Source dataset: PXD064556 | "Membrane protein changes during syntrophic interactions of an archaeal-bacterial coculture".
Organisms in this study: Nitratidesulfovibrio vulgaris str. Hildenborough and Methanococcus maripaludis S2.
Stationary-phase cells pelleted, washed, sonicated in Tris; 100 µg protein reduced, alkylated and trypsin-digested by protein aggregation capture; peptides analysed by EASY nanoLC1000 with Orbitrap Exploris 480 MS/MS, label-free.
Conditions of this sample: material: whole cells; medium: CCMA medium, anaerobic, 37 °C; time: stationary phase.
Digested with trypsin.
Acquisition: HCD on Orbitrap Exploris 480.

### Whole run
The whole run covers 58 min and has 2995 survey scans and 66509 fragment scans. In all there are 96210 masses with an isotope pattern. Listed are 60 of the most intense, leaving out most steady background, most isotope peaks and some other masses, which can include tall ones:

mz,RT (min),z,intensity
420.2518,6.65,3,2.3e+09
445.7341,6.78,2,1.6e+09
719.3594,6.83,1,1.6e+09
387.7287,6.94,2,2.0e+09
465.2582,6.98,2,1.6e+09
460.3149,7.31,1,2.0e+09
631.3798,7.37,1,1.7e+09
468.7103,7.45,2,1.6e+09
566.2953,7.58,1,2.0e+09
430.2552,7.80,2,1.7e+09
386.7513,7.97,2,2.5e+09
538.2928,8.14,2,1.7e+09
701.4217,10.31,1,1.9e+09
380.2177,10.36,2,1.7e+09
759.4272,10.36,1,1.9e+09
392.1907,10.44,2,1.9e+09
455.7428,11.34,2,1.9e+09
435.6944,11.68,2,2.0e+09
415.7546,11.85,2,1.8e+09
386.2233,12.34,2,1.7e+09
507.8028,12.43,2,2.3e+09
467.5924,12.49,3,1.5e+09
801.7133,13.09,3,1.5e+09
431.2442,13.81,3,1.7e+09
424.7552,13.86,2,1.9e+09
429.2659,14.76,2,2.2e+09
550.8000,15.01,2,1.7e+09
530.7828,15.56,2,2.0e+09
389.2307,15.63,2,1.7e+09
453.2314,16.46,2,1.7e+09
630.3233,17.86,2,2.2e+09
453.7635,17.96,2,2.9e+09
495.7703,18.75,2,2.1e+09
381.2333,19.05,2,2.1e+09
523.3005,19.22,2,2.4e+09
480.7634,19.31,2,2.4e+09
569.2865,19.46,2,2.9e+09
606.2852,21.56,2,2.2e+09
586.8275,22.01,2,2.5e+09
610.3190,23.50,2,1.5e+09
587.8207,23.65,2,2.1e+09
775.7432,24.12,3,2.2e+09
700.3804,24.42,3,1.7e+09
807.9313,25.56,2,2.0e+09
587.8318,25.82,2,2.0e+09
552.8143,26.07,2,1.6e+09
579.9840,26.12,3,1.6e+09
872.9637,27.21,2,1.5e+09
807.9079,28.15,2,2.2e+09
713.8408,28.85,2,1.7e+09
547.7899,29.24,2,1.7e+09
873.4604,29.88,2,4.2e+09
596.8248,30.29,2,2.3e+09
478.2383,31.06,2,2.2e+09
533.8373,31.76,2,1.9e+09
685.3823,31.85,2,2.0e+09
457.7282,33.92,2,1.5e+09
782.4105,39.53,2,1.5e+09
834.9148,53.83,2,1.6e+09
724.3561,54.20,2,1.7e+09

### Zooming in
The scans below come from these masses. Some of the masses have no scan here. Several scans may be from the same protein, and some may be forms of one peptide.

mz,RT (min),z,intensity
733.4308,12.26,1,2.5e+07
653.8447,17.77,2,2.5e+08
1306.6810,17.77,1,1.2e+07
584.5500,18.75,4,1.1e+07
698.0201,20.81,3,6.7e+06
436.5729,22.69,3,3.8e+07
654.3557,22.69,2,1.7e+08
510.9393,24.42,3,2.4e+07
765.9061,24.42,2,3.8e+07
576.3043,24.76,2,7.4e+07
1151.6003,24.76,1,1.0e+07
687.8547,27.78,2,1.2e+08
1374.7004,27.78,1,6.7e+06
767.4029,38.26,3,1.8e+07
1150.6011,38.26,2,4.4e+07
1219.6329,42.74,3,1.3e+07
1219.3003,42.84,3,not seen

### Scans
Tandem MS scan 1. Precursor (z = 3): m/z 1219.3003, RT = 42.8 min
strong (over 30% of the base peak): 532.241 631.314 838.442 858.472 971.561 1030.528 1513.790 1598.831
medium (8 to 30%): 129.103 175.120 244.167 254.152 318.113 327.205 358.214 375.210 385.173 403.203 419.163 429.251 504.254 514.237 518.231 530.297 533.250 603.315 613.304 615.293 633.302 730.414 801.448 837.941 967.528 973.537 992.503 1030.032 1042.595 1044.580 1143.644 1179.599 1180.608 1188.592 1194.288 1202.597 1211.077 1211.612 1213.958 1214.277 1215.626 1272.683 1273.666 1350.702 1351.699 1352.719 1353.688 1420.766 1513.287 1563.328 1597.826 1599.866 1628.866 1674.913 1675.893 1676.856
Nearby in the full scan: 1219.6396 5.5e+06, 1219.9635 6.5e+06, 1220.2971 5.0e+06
Interpretation: LTGMEVPTELERAGIPDTAPASFETALGASLTANPK, high
Protein: Type I secretion outer membrane protein, TolC family (DVU_1013, Q72DB6, Nitratidesulfovibrio vulgaris)
Peak identities:
* 129.103 = y(1)-18
* 244.167 = y(2)
* 254.152 = b(3)-18
* 318.113 = int(GME)
* 358.214 = y(3)
* 375.210 = a(4)
* 385.173 = int(PDTA)
* 403.203 = b(4)
* 419.163 = int(TGME)
* 429.251 = y(4)
* 504.254 = a(5)
* 514.237 = b(5)-18
* 530.297 = y(5)
* 532.241 = b(5)
* 613.304 = b(6)-18
* 631.314 = b(6)
* 730.414 = y(7)
* 801.448 = y(8)
* 837.941 = y(17)(2+)
* 838.442 = y(17)(2+) isotope
* 858.472 = y(9)
* 971.561 = y(10)
* 1030.032 = y(21)(2+)
* 1042.595 = y(11)
* 1143.644 = y(12)
* 1272.683 = y(13)
* 1513.287 = y(30)(2+)
* 1597.826 = b(15)
* 1598.831 = b(15) isotope
* 1676.856 = b(16)-18

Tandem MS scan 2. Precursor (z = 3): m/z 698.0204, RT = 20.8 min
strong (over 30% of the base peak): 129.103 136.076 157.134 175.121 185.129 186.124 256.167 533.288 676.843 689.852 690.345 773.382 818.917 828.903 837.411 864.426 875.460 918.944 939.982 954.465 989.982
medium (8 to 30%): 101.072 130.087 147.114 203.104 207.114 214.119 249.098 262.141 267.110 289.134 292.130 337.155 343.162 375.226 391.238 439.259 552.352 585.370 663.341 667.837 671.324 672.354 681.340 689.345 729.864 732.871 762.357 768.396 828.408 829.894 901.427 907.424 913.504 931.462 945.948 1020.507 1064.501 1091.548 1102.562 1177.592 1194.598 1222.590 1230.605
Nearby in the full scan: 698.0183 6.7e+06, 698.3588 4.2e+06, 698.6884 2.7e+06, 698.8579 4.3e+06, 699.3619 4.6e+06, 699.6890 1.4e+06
Interpretation: IAAYQSDIQAARGQEDLDK, very high
Protein: Type I secretion outer membrane protein, TolC family (DVU_1013, Q72DB6, Nitratidesulfovibrio vulgaris)
Peak identities:
* 101.072 = immonium Q
* 129.103 = y(1)-18
* 130.087 = y(1)-17
* 136.076 = immonium Y
* 147.114 = y(1)
* 157.134 = a(2)
* 185.129 = b(2)
* 256.167 = b(3)
* 262.141 = y(2)
* 292.130 = int(YQ)
* 375.226 = y(3)
* 663.341 = y(12)-18(2+)
* 672.354 = y(12)(2+)
* 729.864 = y(13)(2+)
* 773.382 = y(14)(2+)
* 828.408 = y(15)-18(2+)
* 828.903 = y(15)-17(2+)
* 837.411 = y(15)(2+)
* 918.944 = y(16)(2+)
* 945.948 = y(17)-17(2+)
* 954.465 = y(17)(2+)
* 989.982 = y(18)(2+)
* 1102.562 = y(10)
* 1230.605 = y(11)

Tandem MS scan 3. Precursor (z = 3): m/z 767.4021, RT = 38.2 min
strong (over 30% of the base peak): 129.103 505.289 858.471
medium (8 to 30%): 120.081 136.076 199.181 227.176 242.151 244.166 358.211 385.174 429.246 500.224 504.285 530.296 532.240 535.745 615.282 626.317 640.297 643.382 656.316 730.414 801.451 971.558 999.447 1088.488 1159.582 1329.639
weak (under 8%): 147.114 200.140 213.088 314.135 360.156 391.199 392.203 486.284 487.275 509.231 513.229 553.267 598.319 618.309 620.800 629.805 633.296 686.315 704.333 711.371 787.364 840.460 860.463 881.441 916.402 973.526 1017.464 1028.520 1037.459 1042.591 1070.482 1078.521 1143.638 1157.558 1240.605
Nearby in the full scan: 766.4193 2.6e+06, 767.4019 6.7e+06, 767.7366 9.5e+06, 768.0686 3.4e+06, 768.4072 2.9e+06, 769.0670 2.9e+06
Compared with scan 1, the neutral mass is about 1355.69 Da lighter. Recurring here: that scan's y(4), y(5), y(7), y(8), y(9), y(10), y(11) and y(12).
Interpretation: AGIPDTAPASFETALGASLTANPK, very high
Protein: Type I secretion outer membrane protein, TolC family (DVU_1013, Q72DB6, Nitratidesulfovibrio vulgaris)
Peak identities:
* 120.081 = immonium F
* 129.103 = y(1)-18
* 147.114 = y(1)
* 213.088 = int(PD)
* 242.151 = b(3)
* 244.166 = y(2)
* 314.135 = int(PDT)
* 358.211 = y(3)
* 385.174 = int(PDTA)
* 429.246 = y(4)
* 486.284 = y(10)(2+)
* 530.296 = y(5)
* 532.240 = int(PASFE)
* 553.267 = int(PDTAPA)
* 598.319 = a(7)
* 626.317 = b(7)
* 643.382 = y(6)
* 730.414 = y(7)
* 801.451 = y(8)
* 840.460 = y(9)-18
* 858.471 = y(9)
* 881.441 = b(10)
* 971.558 = y(10)
* 1042.591 = y(11)
* 1143.638 = y(12)
* 1157.558 = b(12)
* 1329.639 = b(14)

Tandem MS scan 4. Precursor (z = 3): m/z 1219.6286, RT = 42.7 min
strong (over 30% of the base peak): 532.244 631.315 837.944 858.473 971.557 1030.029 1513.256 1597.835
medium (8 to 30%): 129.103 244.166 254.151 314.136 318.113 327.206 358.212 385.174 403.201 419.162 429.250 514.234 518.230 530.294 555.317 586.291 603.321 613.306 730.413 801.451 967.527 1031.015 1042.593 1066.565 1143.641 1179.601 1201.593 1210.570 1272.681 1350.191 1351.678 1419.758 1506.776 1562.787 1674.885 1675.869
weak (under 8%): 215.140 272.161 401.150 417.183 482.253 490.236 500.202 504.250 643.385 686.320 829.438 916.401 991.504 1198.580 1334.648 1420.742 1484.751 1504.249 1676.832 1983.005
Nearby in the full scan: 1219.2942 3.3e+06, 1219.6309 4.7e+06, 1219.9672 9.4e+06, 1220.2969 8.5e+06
Interpretation: LTGMEVPTELERAGIPDTAPASFETALGASLTANPK via the M+1 peak, very high
Protein: Type I secretion outer membrane protein, TolC family (DVU_1013, Q72DB6, Nitratidesulfovibrio vulgaris)
Peak identities:
* 129.103 = y(1)-18
* 215.140 = b(2)
* 244.166 = y(2)
* 254.151 = b(3)-18
* 272.161 = b(3)
* 314.136 = int(PDT)
* 318.113 = int(GME)
* 358.212 = y(3)
* 385.174 = int(PDTA)
* 403.201 = b(4)
* 417.183 = int(GMEV)
* 419.162 = int(TGME)
* 429.250 = y(4)
* 504.250 = a(5)
* 514.234 = b(5)-18
* 530.294 = y(5)
* 532.244 = b(5)
* 603.321 = a(6)
* 613.306 = b(6)-18
* 631.315 = b(6)
* 643.385 = y(6)
* 730.413 = y(7)
* 801.451 = y(8)
* 829.438 = y(17)-17(2+)
* 837.944 = y(17)(2+)
* 858.473 = y(9)
* 971.557 = y(10)
* 991.504 = b(19)(2+)
* 1030.029 = y(21)(2+)
* 1031.015 = b(20)-18(2+)
* 1042.593 = y(11)
* 1143.641 = y(12)
* 1272.681 = y(13)
* 1334.648 = b(26)-17(2+)
* 1419.758 = y(14)
* 1484.751 = b(14)
* 1506.776 = y(15)
* 1597.835 = b(15)
* 1674.885 = y(17)

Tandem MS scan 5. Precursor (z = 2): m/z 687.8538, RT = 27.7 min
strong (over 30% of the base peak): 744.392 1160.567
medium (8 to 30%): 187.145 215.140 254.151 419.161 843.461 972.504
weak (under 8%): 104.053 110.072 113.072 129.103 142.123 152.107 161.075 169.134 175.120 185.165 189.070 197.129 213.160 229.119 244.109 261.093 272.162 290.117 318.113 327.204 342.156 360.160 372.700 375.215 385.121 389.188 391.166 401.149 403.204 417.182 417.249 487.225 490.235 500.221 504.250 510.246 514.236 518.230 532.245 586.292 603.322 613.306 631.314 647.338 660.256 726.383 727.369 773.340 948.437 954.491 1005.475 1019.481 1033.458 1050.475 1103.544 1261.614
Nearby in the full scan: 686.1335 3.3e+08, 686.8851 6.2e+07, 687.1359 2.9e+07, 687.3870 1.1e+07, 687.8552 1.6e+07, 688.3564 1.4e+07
Relative to scan 1, the neutral mass is about 2281.19 Da lighter. Recurring here: scan 1's b(4), b(5) and b(6). Shifted by that mass, divided by the ion's charge: scan 1's y(30)(2+) to 372.700 (y(6)(2+) here).
Interpretation: LTGMEVPTELER, very high
Protein: Type I secretion outer membrane protein, TolC family (DVU_1013, Q72DB6, Nitratidesulfovibrio vulgaris)
Peak identities:
* 104.053 = immonium M
* 161.075 = int(GM-28)
* 175.120 = y(1)
* 187.145 = a(2)
* 189.070 = int(GM)
* 197.129 = b(2)-18
* 215.140 = b(2)
* 229.119 = int(EV)
* 254.151 = b(3)-18
* 261.093 = int(ME)
* 272.162 = b(3)
* 290.117 = int(TGM)
* 318.113 = int(GME)
* 360.160 = int(MEV)
* 372.700 = y(6)(2+)
* 403.204 = b(4)
* 417.182 = int(GMEV)
* 417.249 = y(3)
* 419.161 = int(TGME)
* 504.250 = a(5)
* 514.236 = b(5)-18
* 532.245 = b(5)
* 603.322 = a(6)
* 613.306 = b(6)-18
* 631.314 = b(6)
* 647.338 = y(5)
* 726.383 = y(6)-18
* 727.369 = y(6)-17
* 744.392 = y(6)
* 843.461 = y(7)
* 954.491 = y(8)-18
* 972.504 = y(8)
* 1103.544 = y(9)
* 1160.567 = y(10)
* 1261.614 = y(11)

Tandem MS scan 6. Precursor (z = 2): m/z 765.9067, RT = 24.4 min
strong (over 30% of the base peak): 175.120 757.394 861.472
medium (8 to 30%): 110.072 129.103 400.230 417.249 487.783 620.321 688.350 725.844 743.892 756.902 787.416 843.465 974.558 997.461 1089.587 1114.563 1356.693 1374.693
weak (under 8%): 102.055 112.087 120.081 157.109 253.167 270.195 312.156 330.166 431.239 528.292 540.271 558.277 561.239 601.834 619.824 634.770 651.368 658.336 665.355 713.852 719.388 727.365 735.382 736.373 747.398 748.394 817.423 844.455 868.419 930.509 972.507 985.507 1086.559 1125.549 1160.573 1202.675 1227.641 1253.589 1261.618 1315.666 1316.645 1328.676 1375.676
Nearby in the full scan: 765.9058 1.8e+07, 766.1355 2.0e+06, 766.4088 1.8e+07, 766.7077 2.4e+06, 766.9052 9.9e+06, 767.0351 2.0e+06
Compared with scan 5, the neutral mass is about 156.11 Da heavier. Shared peaks include that scan's y(1), y(3), y(7), y(8), y(10) and y(11). Moved by the same mass: that scan's b(5) to 688.350 (b(6) here), b(6) to 787.416 (b(7) here).
Interpretation: RLTGMEVPTELER, very high
Protein: Type I secretion outer membrane protein, TolC family (DVU_1013, Q72DB6, Nitratidesulfovibrio vulgaris)
Peak identities:
* 102.055 = immonium E
* 112.087 = immonium R-17
* 157.109 = y(1)-18
* 175.120 = y(1)
* 253.167 = b(2)-17
* 270.195 = b(2)
* 417.249 = y(3)
* 688.350 = b(6)
* 727.365 = y(6)-17
* 756.902 = prec-18(2+)
* 757.394 = prec-17(2+)
* 787.416 = b(7)
* 843.465 = y(7)
* 972.507 = y(8)
* 1114.563 = b(10)
* 1160.573 = y(10)
* 1227.641 = b(11)
* 1261.618 = y(11)
* 1356.693 = b(12)
* 1374.693 = y(12)
Likely interfering peptide: ETVLDLPVHQPAGR [z=2] - b(3) 330.166, y(4) 400.230, y(5) 528.292, b(5) 558.277, y(6) 665.355, y(8) 861.472, y(9) 974.558, y(10) 1089.587, y(11) 1202.675

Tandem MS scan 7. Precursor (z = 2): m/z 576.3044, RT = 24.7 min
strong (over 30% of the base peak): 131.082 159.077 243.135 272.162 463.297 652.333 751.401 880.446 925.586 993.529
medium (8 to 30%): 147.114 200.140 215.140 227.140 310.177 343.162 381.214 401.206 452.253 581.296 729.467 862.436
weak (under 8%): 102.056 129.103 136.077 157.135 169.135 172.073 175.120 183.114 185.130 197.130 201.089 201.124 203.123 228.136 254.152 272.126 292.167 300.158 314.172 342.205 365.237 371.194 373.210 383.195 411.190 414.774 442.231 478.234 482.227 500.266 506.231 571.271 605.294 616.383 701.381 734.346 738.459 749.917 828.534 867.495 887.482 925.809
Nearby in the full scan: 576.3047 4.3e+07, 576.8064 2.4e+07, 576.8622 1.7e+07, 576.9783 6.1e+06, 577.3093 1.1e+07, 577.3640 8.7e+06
Interpretation: SALEVAEAAYK, very high
Protein: Type I secretion outer membrane protein, TolC family (DVU_1013, Q72DB6, Nitratidesulfovibrio vulgaris)
Peak identities:
* 102.056 = immonium E
* 129.103 = y(1)-18
* 131.082 = a(2)
* 136.077 = immonium Y
* 147.114 = y(1)
* 157.135 = int(AL-28)
* 159.077 = b(2)
* 185.130 = int(AL)
* 201.089 = int(AE)
* 215.140 = int(LE-28)
* 243.135 = int(LE)
* 254.152 = b(3)-18
* 272.126 = int(AEA)
* 272.162 = b(3)
* 292.167 = y(2)-18
* 300.158 = int(EVA)
* 310.177 = y(2)
* 314.172 = int(ALE)
* 342.205 = int(LEV)
* 343.162 = int(AEAA)
* 371.194 = int(VAEA)
* 373.210 = a(4)
* 381.214 = y(3)
* 383.195 = b(4)-18
* 401.206 = b(4)
* 452.253 = y(4)
* 581.296 = y(5)
* 652.333 = y(6)
* 751.401 = y(7)
* 862.436 = y(8)-18
* 880.446 = y(8)
* 993.529 = y(9)
Likely interfering peptide: NIPVIAKLER [z=2] - y(1) 175.120, b(2) 228.136, y(5) 616.383, y(6) 729.467, y(7) 828.534, y(8) 925.586

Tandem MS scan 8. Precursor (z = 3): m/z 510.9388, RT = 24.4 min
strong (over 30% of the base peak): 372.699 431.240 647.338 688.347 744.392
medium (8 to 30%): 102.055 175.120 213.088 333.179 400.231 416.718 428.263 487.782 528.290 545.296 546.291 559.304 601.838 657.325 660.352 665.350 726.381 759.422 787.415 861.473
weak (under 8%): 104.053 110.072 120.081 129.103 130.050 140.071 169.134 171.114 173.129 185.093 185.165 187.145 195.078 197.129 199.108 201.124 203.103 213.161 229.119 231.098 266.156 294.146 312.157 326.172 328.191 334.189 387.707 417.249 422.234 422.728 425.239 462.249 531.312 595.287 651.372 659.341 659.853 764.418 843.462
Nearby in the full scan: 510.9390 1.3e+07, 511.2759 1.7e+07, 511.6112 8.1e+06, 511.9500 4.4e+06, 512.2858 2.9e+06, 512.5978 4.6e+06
The same neutral mass as scan 6, at another charge and at about the same time. Shared peaks include that scan's b(6), b(7), y(1), y(3) and y(7).
Interpretation: RLTGMEVPTELER, very high
Protein: Type I secretion outer membrane protein, TolC family (DVU_1013, Q72DB6, Nitratidesulfovibrio vulgaris)
Peak identities:
* 102.055 = immonium E
* 104.053 = immonium M
* 169.134 = int(VP-28)
* 171.114 = int(PT-28)
* 175.120 = y(1)
* 197.129 = int(VP)
* 199.108 = int(PT)
* 201.124 = int(EV-28)
* 203.103 = int(TE-28)
* 213.088 = int(TE-18)
* 229.119 = int(EV)
* 231.098 = int(TE)
* 326.172 = int(EVP)
* 372.699 = y(6)(2+)
* 417.249 = y(3)
* 422.234 = y(7)(2+)
* 428.263 = b(4)
* 531.312 = a(5)
* 546.291 = y(4)
* 559.304 = b(5)
* 647.338 = y(5)
* 660.352 = a(6)
* 688.347 = b(6)
* 726.381 = y(6)-18
* 744.392 = y(6)
* 759.422 = a(7)
* 787.415 = b(7)
* 843.462 = y(7)

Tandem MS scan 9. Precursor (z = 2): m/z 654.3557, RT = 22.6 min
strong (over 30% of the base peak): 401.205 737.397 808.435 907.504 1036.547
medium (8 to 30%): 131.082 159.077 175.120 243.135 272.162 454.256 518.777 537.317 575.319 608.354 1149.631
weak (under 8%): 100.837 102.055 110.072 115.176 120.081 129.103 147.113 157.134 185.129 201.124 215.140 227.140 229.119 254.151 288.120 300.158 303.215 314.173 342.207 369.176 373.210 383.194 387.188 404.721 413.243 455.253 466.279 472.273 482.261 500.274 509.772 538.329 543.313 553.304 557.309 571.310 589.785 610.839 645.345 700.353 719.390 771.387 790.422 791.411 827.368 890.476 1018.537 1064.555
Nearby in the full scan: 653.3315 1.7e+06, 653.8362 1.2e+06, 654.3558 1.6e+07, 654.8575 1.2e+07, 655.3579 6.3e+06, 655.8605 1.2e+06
Against scan 7, this peptide measures about 156.10 Da heavier. Shared peaks include scan 7's b(2), b(3) and b(4). Shifted by that mass: that scan's y(1) to 303.215 (y(2) here), y(2) to 466.279 (y(3) here), y(3) to 537.317 (y(4) here), y(4) to 608.354 (y(5) here), y(5) to 737.397 (y(6) here).
Interpretation: SALEVAEAAYKR, very high
Protein: Type I secretion outer membrane protein, TolC family (DVU_1013, Q72DB6, Nitratidesulfovibrio vulgaris)
Peak identities:
* 102.055 = immonium E
* 131.082 = a(2)
* 157.134 = int(AL-28)
* 159.077 = b(2)
* 175.120 = y(1)
* 185.129 = int(AL)
* 201.124 = int(EV-28)
* 215.140 = int(LE-28)
* 229.119 = int(EV)
* 243.135 = int(LE)
* 254.151 = b(3)-18
* 272.162 = b(3)
* 300.158 = int(EVA)
* 303.215 = y(2)
* 314.173 = int(ALE)
* 373.210 = a(4)
* 383.194 = b(4)-18
* 401.205 = b(4)
* 404.721 = y(7)(2+)
* 413.243 = int(ALEV)
* 454.256 = y(8)(2+)
* 466.279 = y(3)
* 482.261 = b(5)-18
* 500.274 = b(5)
* 509.772 = y(9)-18(2+)
* 518.777 = y(9)(2+)
* 537.317 = y(4)
* 543.313 = a(6)
* 553.304 = b(6)-18
* 571.310 = b(6)
* 575.319 = y(10)(2+)
* 608.354 = y(5)
* 610.839 = y(11)(2+)
* 645.345 = prec-18(2+)
* 700.353 = b(7)
* 719.390 = y(6)-18
* 737.397 = y(6)
* 771.387 = b(8)
* 790.422 = y(7)-18
* 791.411 = y(7)-17
* 808.435 = y(7)
* 890.476 = y(8)-17
* 907.504 = y(8)
* 1018.537 = y(9)-18
* 1036.547 = y(9)
* 1149.631 = y(10)

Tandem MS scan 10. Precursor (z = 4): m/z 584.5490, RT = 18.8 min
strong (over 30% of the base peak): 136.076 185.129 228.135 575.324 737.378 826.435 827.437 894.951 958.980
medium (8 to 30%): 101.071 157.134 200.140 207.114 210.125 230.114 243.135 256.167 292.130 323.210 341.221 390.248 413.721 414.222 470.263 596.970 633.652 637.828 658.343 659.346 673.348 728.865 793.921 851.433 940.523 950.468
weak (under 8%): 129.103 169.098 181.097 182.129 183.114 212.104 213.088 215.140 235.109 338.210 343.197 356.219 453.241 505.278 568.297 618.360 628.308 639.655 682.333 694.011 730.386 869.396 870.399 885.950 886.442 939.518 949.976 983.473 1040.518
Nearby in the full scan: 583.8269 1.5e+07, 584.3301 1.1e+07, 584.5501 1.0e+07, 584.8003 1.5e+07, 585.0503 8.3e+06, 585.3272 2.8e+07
Against scan 2, the neutral mass is about 243.13 Da heavier. Shared peaks include scan 2's b(2) and b(3). Moved by the same mass, divided by the ion's charge: scan 2's y(1) to 390.248 (y(3) here), y(2) to 505.278 (y(4) here), y(3) to 618.360 (y(5) here), y(12)(2+) to 793.921 (y(14)(2+) here), y(13)(2+) to 851.433 (y(15)(2+) here).
Interpretation: IAAYQSDIQAARGQEDLDKSR, very high
Protein: Type I secretion outer membrane protein, TolC family (DVU_1013, Q72DB6, Nitratidesulfovibrio vulgaris)
Peak identities:
* 101.071 = immonium Q
* 136.076 = immonium Y
* 157.134 = a(2)
* 169.098 = y(4)(3+)
* 185.129 = b(2)
* 207.114 = int(AY-28)
* 235.109 = int(AY)
* 256.167 = b(3)
* 292.130 = int(YQ)
* 390.248 = y(3)
* 505.278 = y(4)
* 596.970 = y(16)(3+)
* 618.360 = y(5)
* 637.828 = y(11)(2+)
* 639.655 = y(17)(3+)
* 673.348 = b(13)(2+)
* 694.011 = y(18)(3+)
* 728.865 = b(14)-17(2+)
* 737.378 = b(14)(2+)
* 793.921 = y(14)(2+)
* 851.433 = y(15)(2+)
* 885.950 = y(16)-18(2+)
* 886.442 = y(16)-17(2+)
* 894.951 = y(16)(2+)
* 949.976 = y(17)-18(2+)
* 950.468 = y(17)-17(2+)
* 958.980 = y(17)(2+)
* 1040.518 = y(18)(2+)
Likely interfering peptide: QVIPAPDVAEK [z=2] - b(2) 228.135, b(3) 341.221, y(6) 658.343, y(8) 826.435, y(9) 939.518

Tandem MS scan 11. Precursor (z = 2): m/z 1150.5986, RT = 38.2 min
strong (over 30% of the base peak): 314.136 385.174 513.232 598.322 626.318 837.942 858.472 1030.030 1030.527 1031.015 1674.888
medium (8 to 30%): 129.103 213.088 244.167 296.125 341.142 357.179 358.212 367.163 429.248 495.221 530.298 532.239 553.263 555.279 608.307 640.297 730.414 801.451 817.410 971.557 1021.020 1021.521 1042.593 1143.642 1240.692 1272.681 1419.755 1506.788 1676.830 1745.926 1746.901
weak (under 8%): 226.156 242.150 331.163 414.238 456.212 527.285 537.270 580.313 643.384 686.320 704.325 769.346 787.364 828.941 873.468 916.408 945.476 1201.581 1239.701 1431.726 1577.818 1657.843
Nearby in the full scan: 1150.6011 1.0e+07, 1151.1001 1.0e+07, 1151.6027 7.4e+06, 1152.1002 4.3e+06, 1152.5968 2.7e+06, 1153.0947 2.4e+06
The same neutral mass as scan 3, at another charge and at about the same time. Recurring here: that scan's y(5), y(6), y(7), y(8), y(9), y(10), y(11) and y(12).
Interpretation: AGIPDTAPASFETALGASLTANPK, very high
Protein: Type I secretion outer membrane protein, TolC family (DVU_1013, Q72DB6, Nitratidesulfovibrio vulgaris)
Peak identities:
* 129.103 = y(1)-18
* 213.088 = int(PD)
* 226.156 = y(2)-18
* 242.150 = b(3)
* 244.167 = y(2)
* 296.125 = int(PDT-18)
* 314.136 = int(PDT)
* 358.212 = y(3)
* 385.174 = int(PDTA)
* 429.248 = y(4)
* 527.285 = a(6)
* 530.298 = y(5)
* 537.270 = b(6)-18
* 553.263 = int(PDTAPA)
* 555.279 = b(6)
* 598.322 = a(7)
* 608.307 = b(7)-18
* 626.318 = b(7)
* 643.384 = y(6)
* 730.414 = y(7)
* 801.451 = y(8)
* 828.941 = y(17)-18(2+)
* 837.942 = y(17)(2+)
* 858.472 = y(9)
* 873.468 = y(18)(2+)
* 971.557 = y(10)
* 1021.020 = y(21)-18(2+)
* 1021.521 = y(21)-17(2+)
* 1030.030 = y(21)(2+)
* 1030.527 = y(21)(2+) isotope
* 1042.593 = y(11)
* 1143.642 = y(12)
* 1272.681 = y(13)
* 1419.755 = y(14)
* 1506.788 = y(15)
* 1577.818 = y(16)
* 1657.843 = y(17)-17
* 1674.888 = y(17)
* 1745.926 = y(18)

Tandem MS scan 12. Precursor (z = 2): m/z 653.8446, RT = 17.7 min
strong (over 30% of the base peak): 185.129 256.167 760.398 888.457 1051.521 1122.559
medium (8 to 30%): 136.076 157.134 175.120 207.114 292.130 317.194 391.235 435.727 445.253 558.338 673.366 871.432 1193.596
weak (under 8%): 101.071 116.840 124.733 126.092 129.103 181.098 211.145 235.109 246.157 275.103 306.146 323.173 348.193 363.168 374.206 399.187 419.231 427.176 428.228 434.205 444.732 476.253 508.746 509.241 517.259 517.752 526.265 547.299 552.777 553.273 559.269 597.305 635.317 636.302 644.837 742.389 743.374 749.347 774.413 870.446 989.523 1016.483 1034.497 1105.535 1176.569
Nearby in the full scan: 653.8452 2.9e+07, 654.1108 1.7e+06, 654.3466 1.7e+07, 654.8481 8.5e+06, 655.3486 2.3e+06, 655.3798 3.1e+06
Against scan 2, this peptide measures about 785.36 Da lighter. Recurring here: scan 2's b(2) and b(3). Shifted by that mass, divided by the ion's charge: scan 2's y(10) to 317.194 (y(3) here), y(15)(2+) to 444.732 (y(8)(2+) here), y(16)(2+) to 526.265 (y(9)(2+) here), y(18)(2+) to 597.305 (y(11)(2+) here).
Interpretation: IAAYQSDIQAAR, very high
Protein: Type I secretion outer membrane protein, TolC family (DVU_1013, Q72DB6, Nitratidesulfovibrio vulgaris)
Peak identities:
* 101.071 = immonium Q
* 136.076 = immonium Y
* 157.134 = a(2)
* 175.120 = y(1)
* 185.129 = b(2)
* 207.114 = int(AY-28)
* 235.109 = int(AY)
* 246.157 = y(2)
* 256.167 = b(3)
* 292.130 = int(YQ)
* 306.146 = int(AAY)
* 317.194 = y(3)
* 363.168 = int(AYQ)
* 391.235 = a(4)
* 419.231 = b(4)
* 428.228 = y(4)-17
* 434.205 = int(AAYQ)
* 435.727 = y(8)-18(2+)
* 444.732 = y(8)(2+)
* 445.253 = y(4)
* 517.259 = y(9)-18(2+)
* 517.752 = y(9)-17(2+)
* 526.265 = y(9)(2+)
* 552.777 = y(10)-18(2+)
* 553.273 = y(10)-17(2+)
* 558.338 = y(5)
* 597.305 = y(11)(2+)
* 644.837 = prec-18(2+)
* 673.366 = y(6)
* 742.389 = y(7)-18
* 743.374 = y(7)-17
* 749.347 = b(7)
* 760.398 = y(7)
* 870.446 = y(8)-18
* 871.432 = y(8)-17
* 888.457 = y(8)
* 1034.497 = y(9)-17
* 1051.521 = y(9)
* 1105.535 = y(10)-17
* 1122.559 = y(10)
* 1176.569 = y(11)-17
* 1193.596 = y(11)

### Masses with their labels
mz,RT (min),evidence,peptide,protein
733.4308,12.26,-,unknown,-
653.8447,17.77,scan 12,IAAYQSDIQAAR,"Type I secretion outer membrane protein, TolC family (Q72DB6)"
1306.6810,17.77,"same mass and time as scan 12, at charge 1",IAAYQSDIQAAR,"Type I secretion outer membrane protein, TolC family (Q72DB6)"
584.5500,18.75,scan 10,IAAYQSDIQAARGQEDLDKSR,"Type I secretion outer membrane protein, TolC family (Q72DB6)"
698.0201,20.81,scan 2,IAAYQSDIQAARGQEDLDK,"Type I secretion outer membrane protein, TolC family (Q72DB6)"
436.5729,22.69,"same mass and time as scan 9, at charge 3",SALEVAEAAYKR,"Type I secretion outer membrane protein, TolC family (Q72DB6)"
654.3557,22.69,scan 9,SALEVAEAAYKR,"Type I secretion outer membrane protein, TolC family (Q72DB6)"
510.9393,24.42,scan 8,RLTGMEVPTELER,"Type I secretion outer membrane protein, TolC family (Q72DB6)"
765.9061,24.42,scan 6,RLTGMEVPTELER,"Type I secretion outer membrane protein, TolC family (Q72DB6)"
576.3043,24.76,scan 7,SALEVAEAAYK,"Type I secretion outer membrane protein, TolC family (Q72DB6)"
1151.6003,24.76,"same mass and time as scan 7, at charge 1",SALEVAEAAYK,"Type I secretion outer membrane protein, TolC family (Q72DB6)"
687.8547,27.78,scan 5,LTGMEVPTELER,"Type I secretion outer membrane protein, TolC family (Q72DB6)"
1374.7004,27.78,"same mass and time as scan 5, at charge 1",LTGMEVPTELER,"Type I secretion outer membrane protein, TolC family (Q72DB6)"
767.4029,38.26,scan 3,AGIPDTAPASFETALGASLTANPK,"Type I secretion outer membrane protein, TolC family (Q72DB6)"
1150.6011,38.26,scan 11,AGIPDTAPASFETALGASLTANPK,"Type I secretion outer membrane protein, TolC family (Q72DB6)"
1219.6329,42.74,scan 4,LTGMEVPTELERAGIPDTAPASFETALGASLTANPK via the M+1 peak,"Type I secretion outer membrane protein, TolC family (Q72DB6)"
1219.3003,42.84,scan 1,LTGMEVPTELERAGIPDTAPASFETALGASLTANPK,"Type I secretion outer membrane protein, TolC family (Q72DB6)"

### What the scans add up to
- Scans 1, 2, 3, 4, 5, 6, 7, 8, 9, 10, 11 and 12: 9 peptides of Type I secretion outer membrane protein, TolC family (DVU_1013, Q72DB6, Nitratidesulfovibrio vulgaris). These scans cover residues 215-283 of its 456 residues.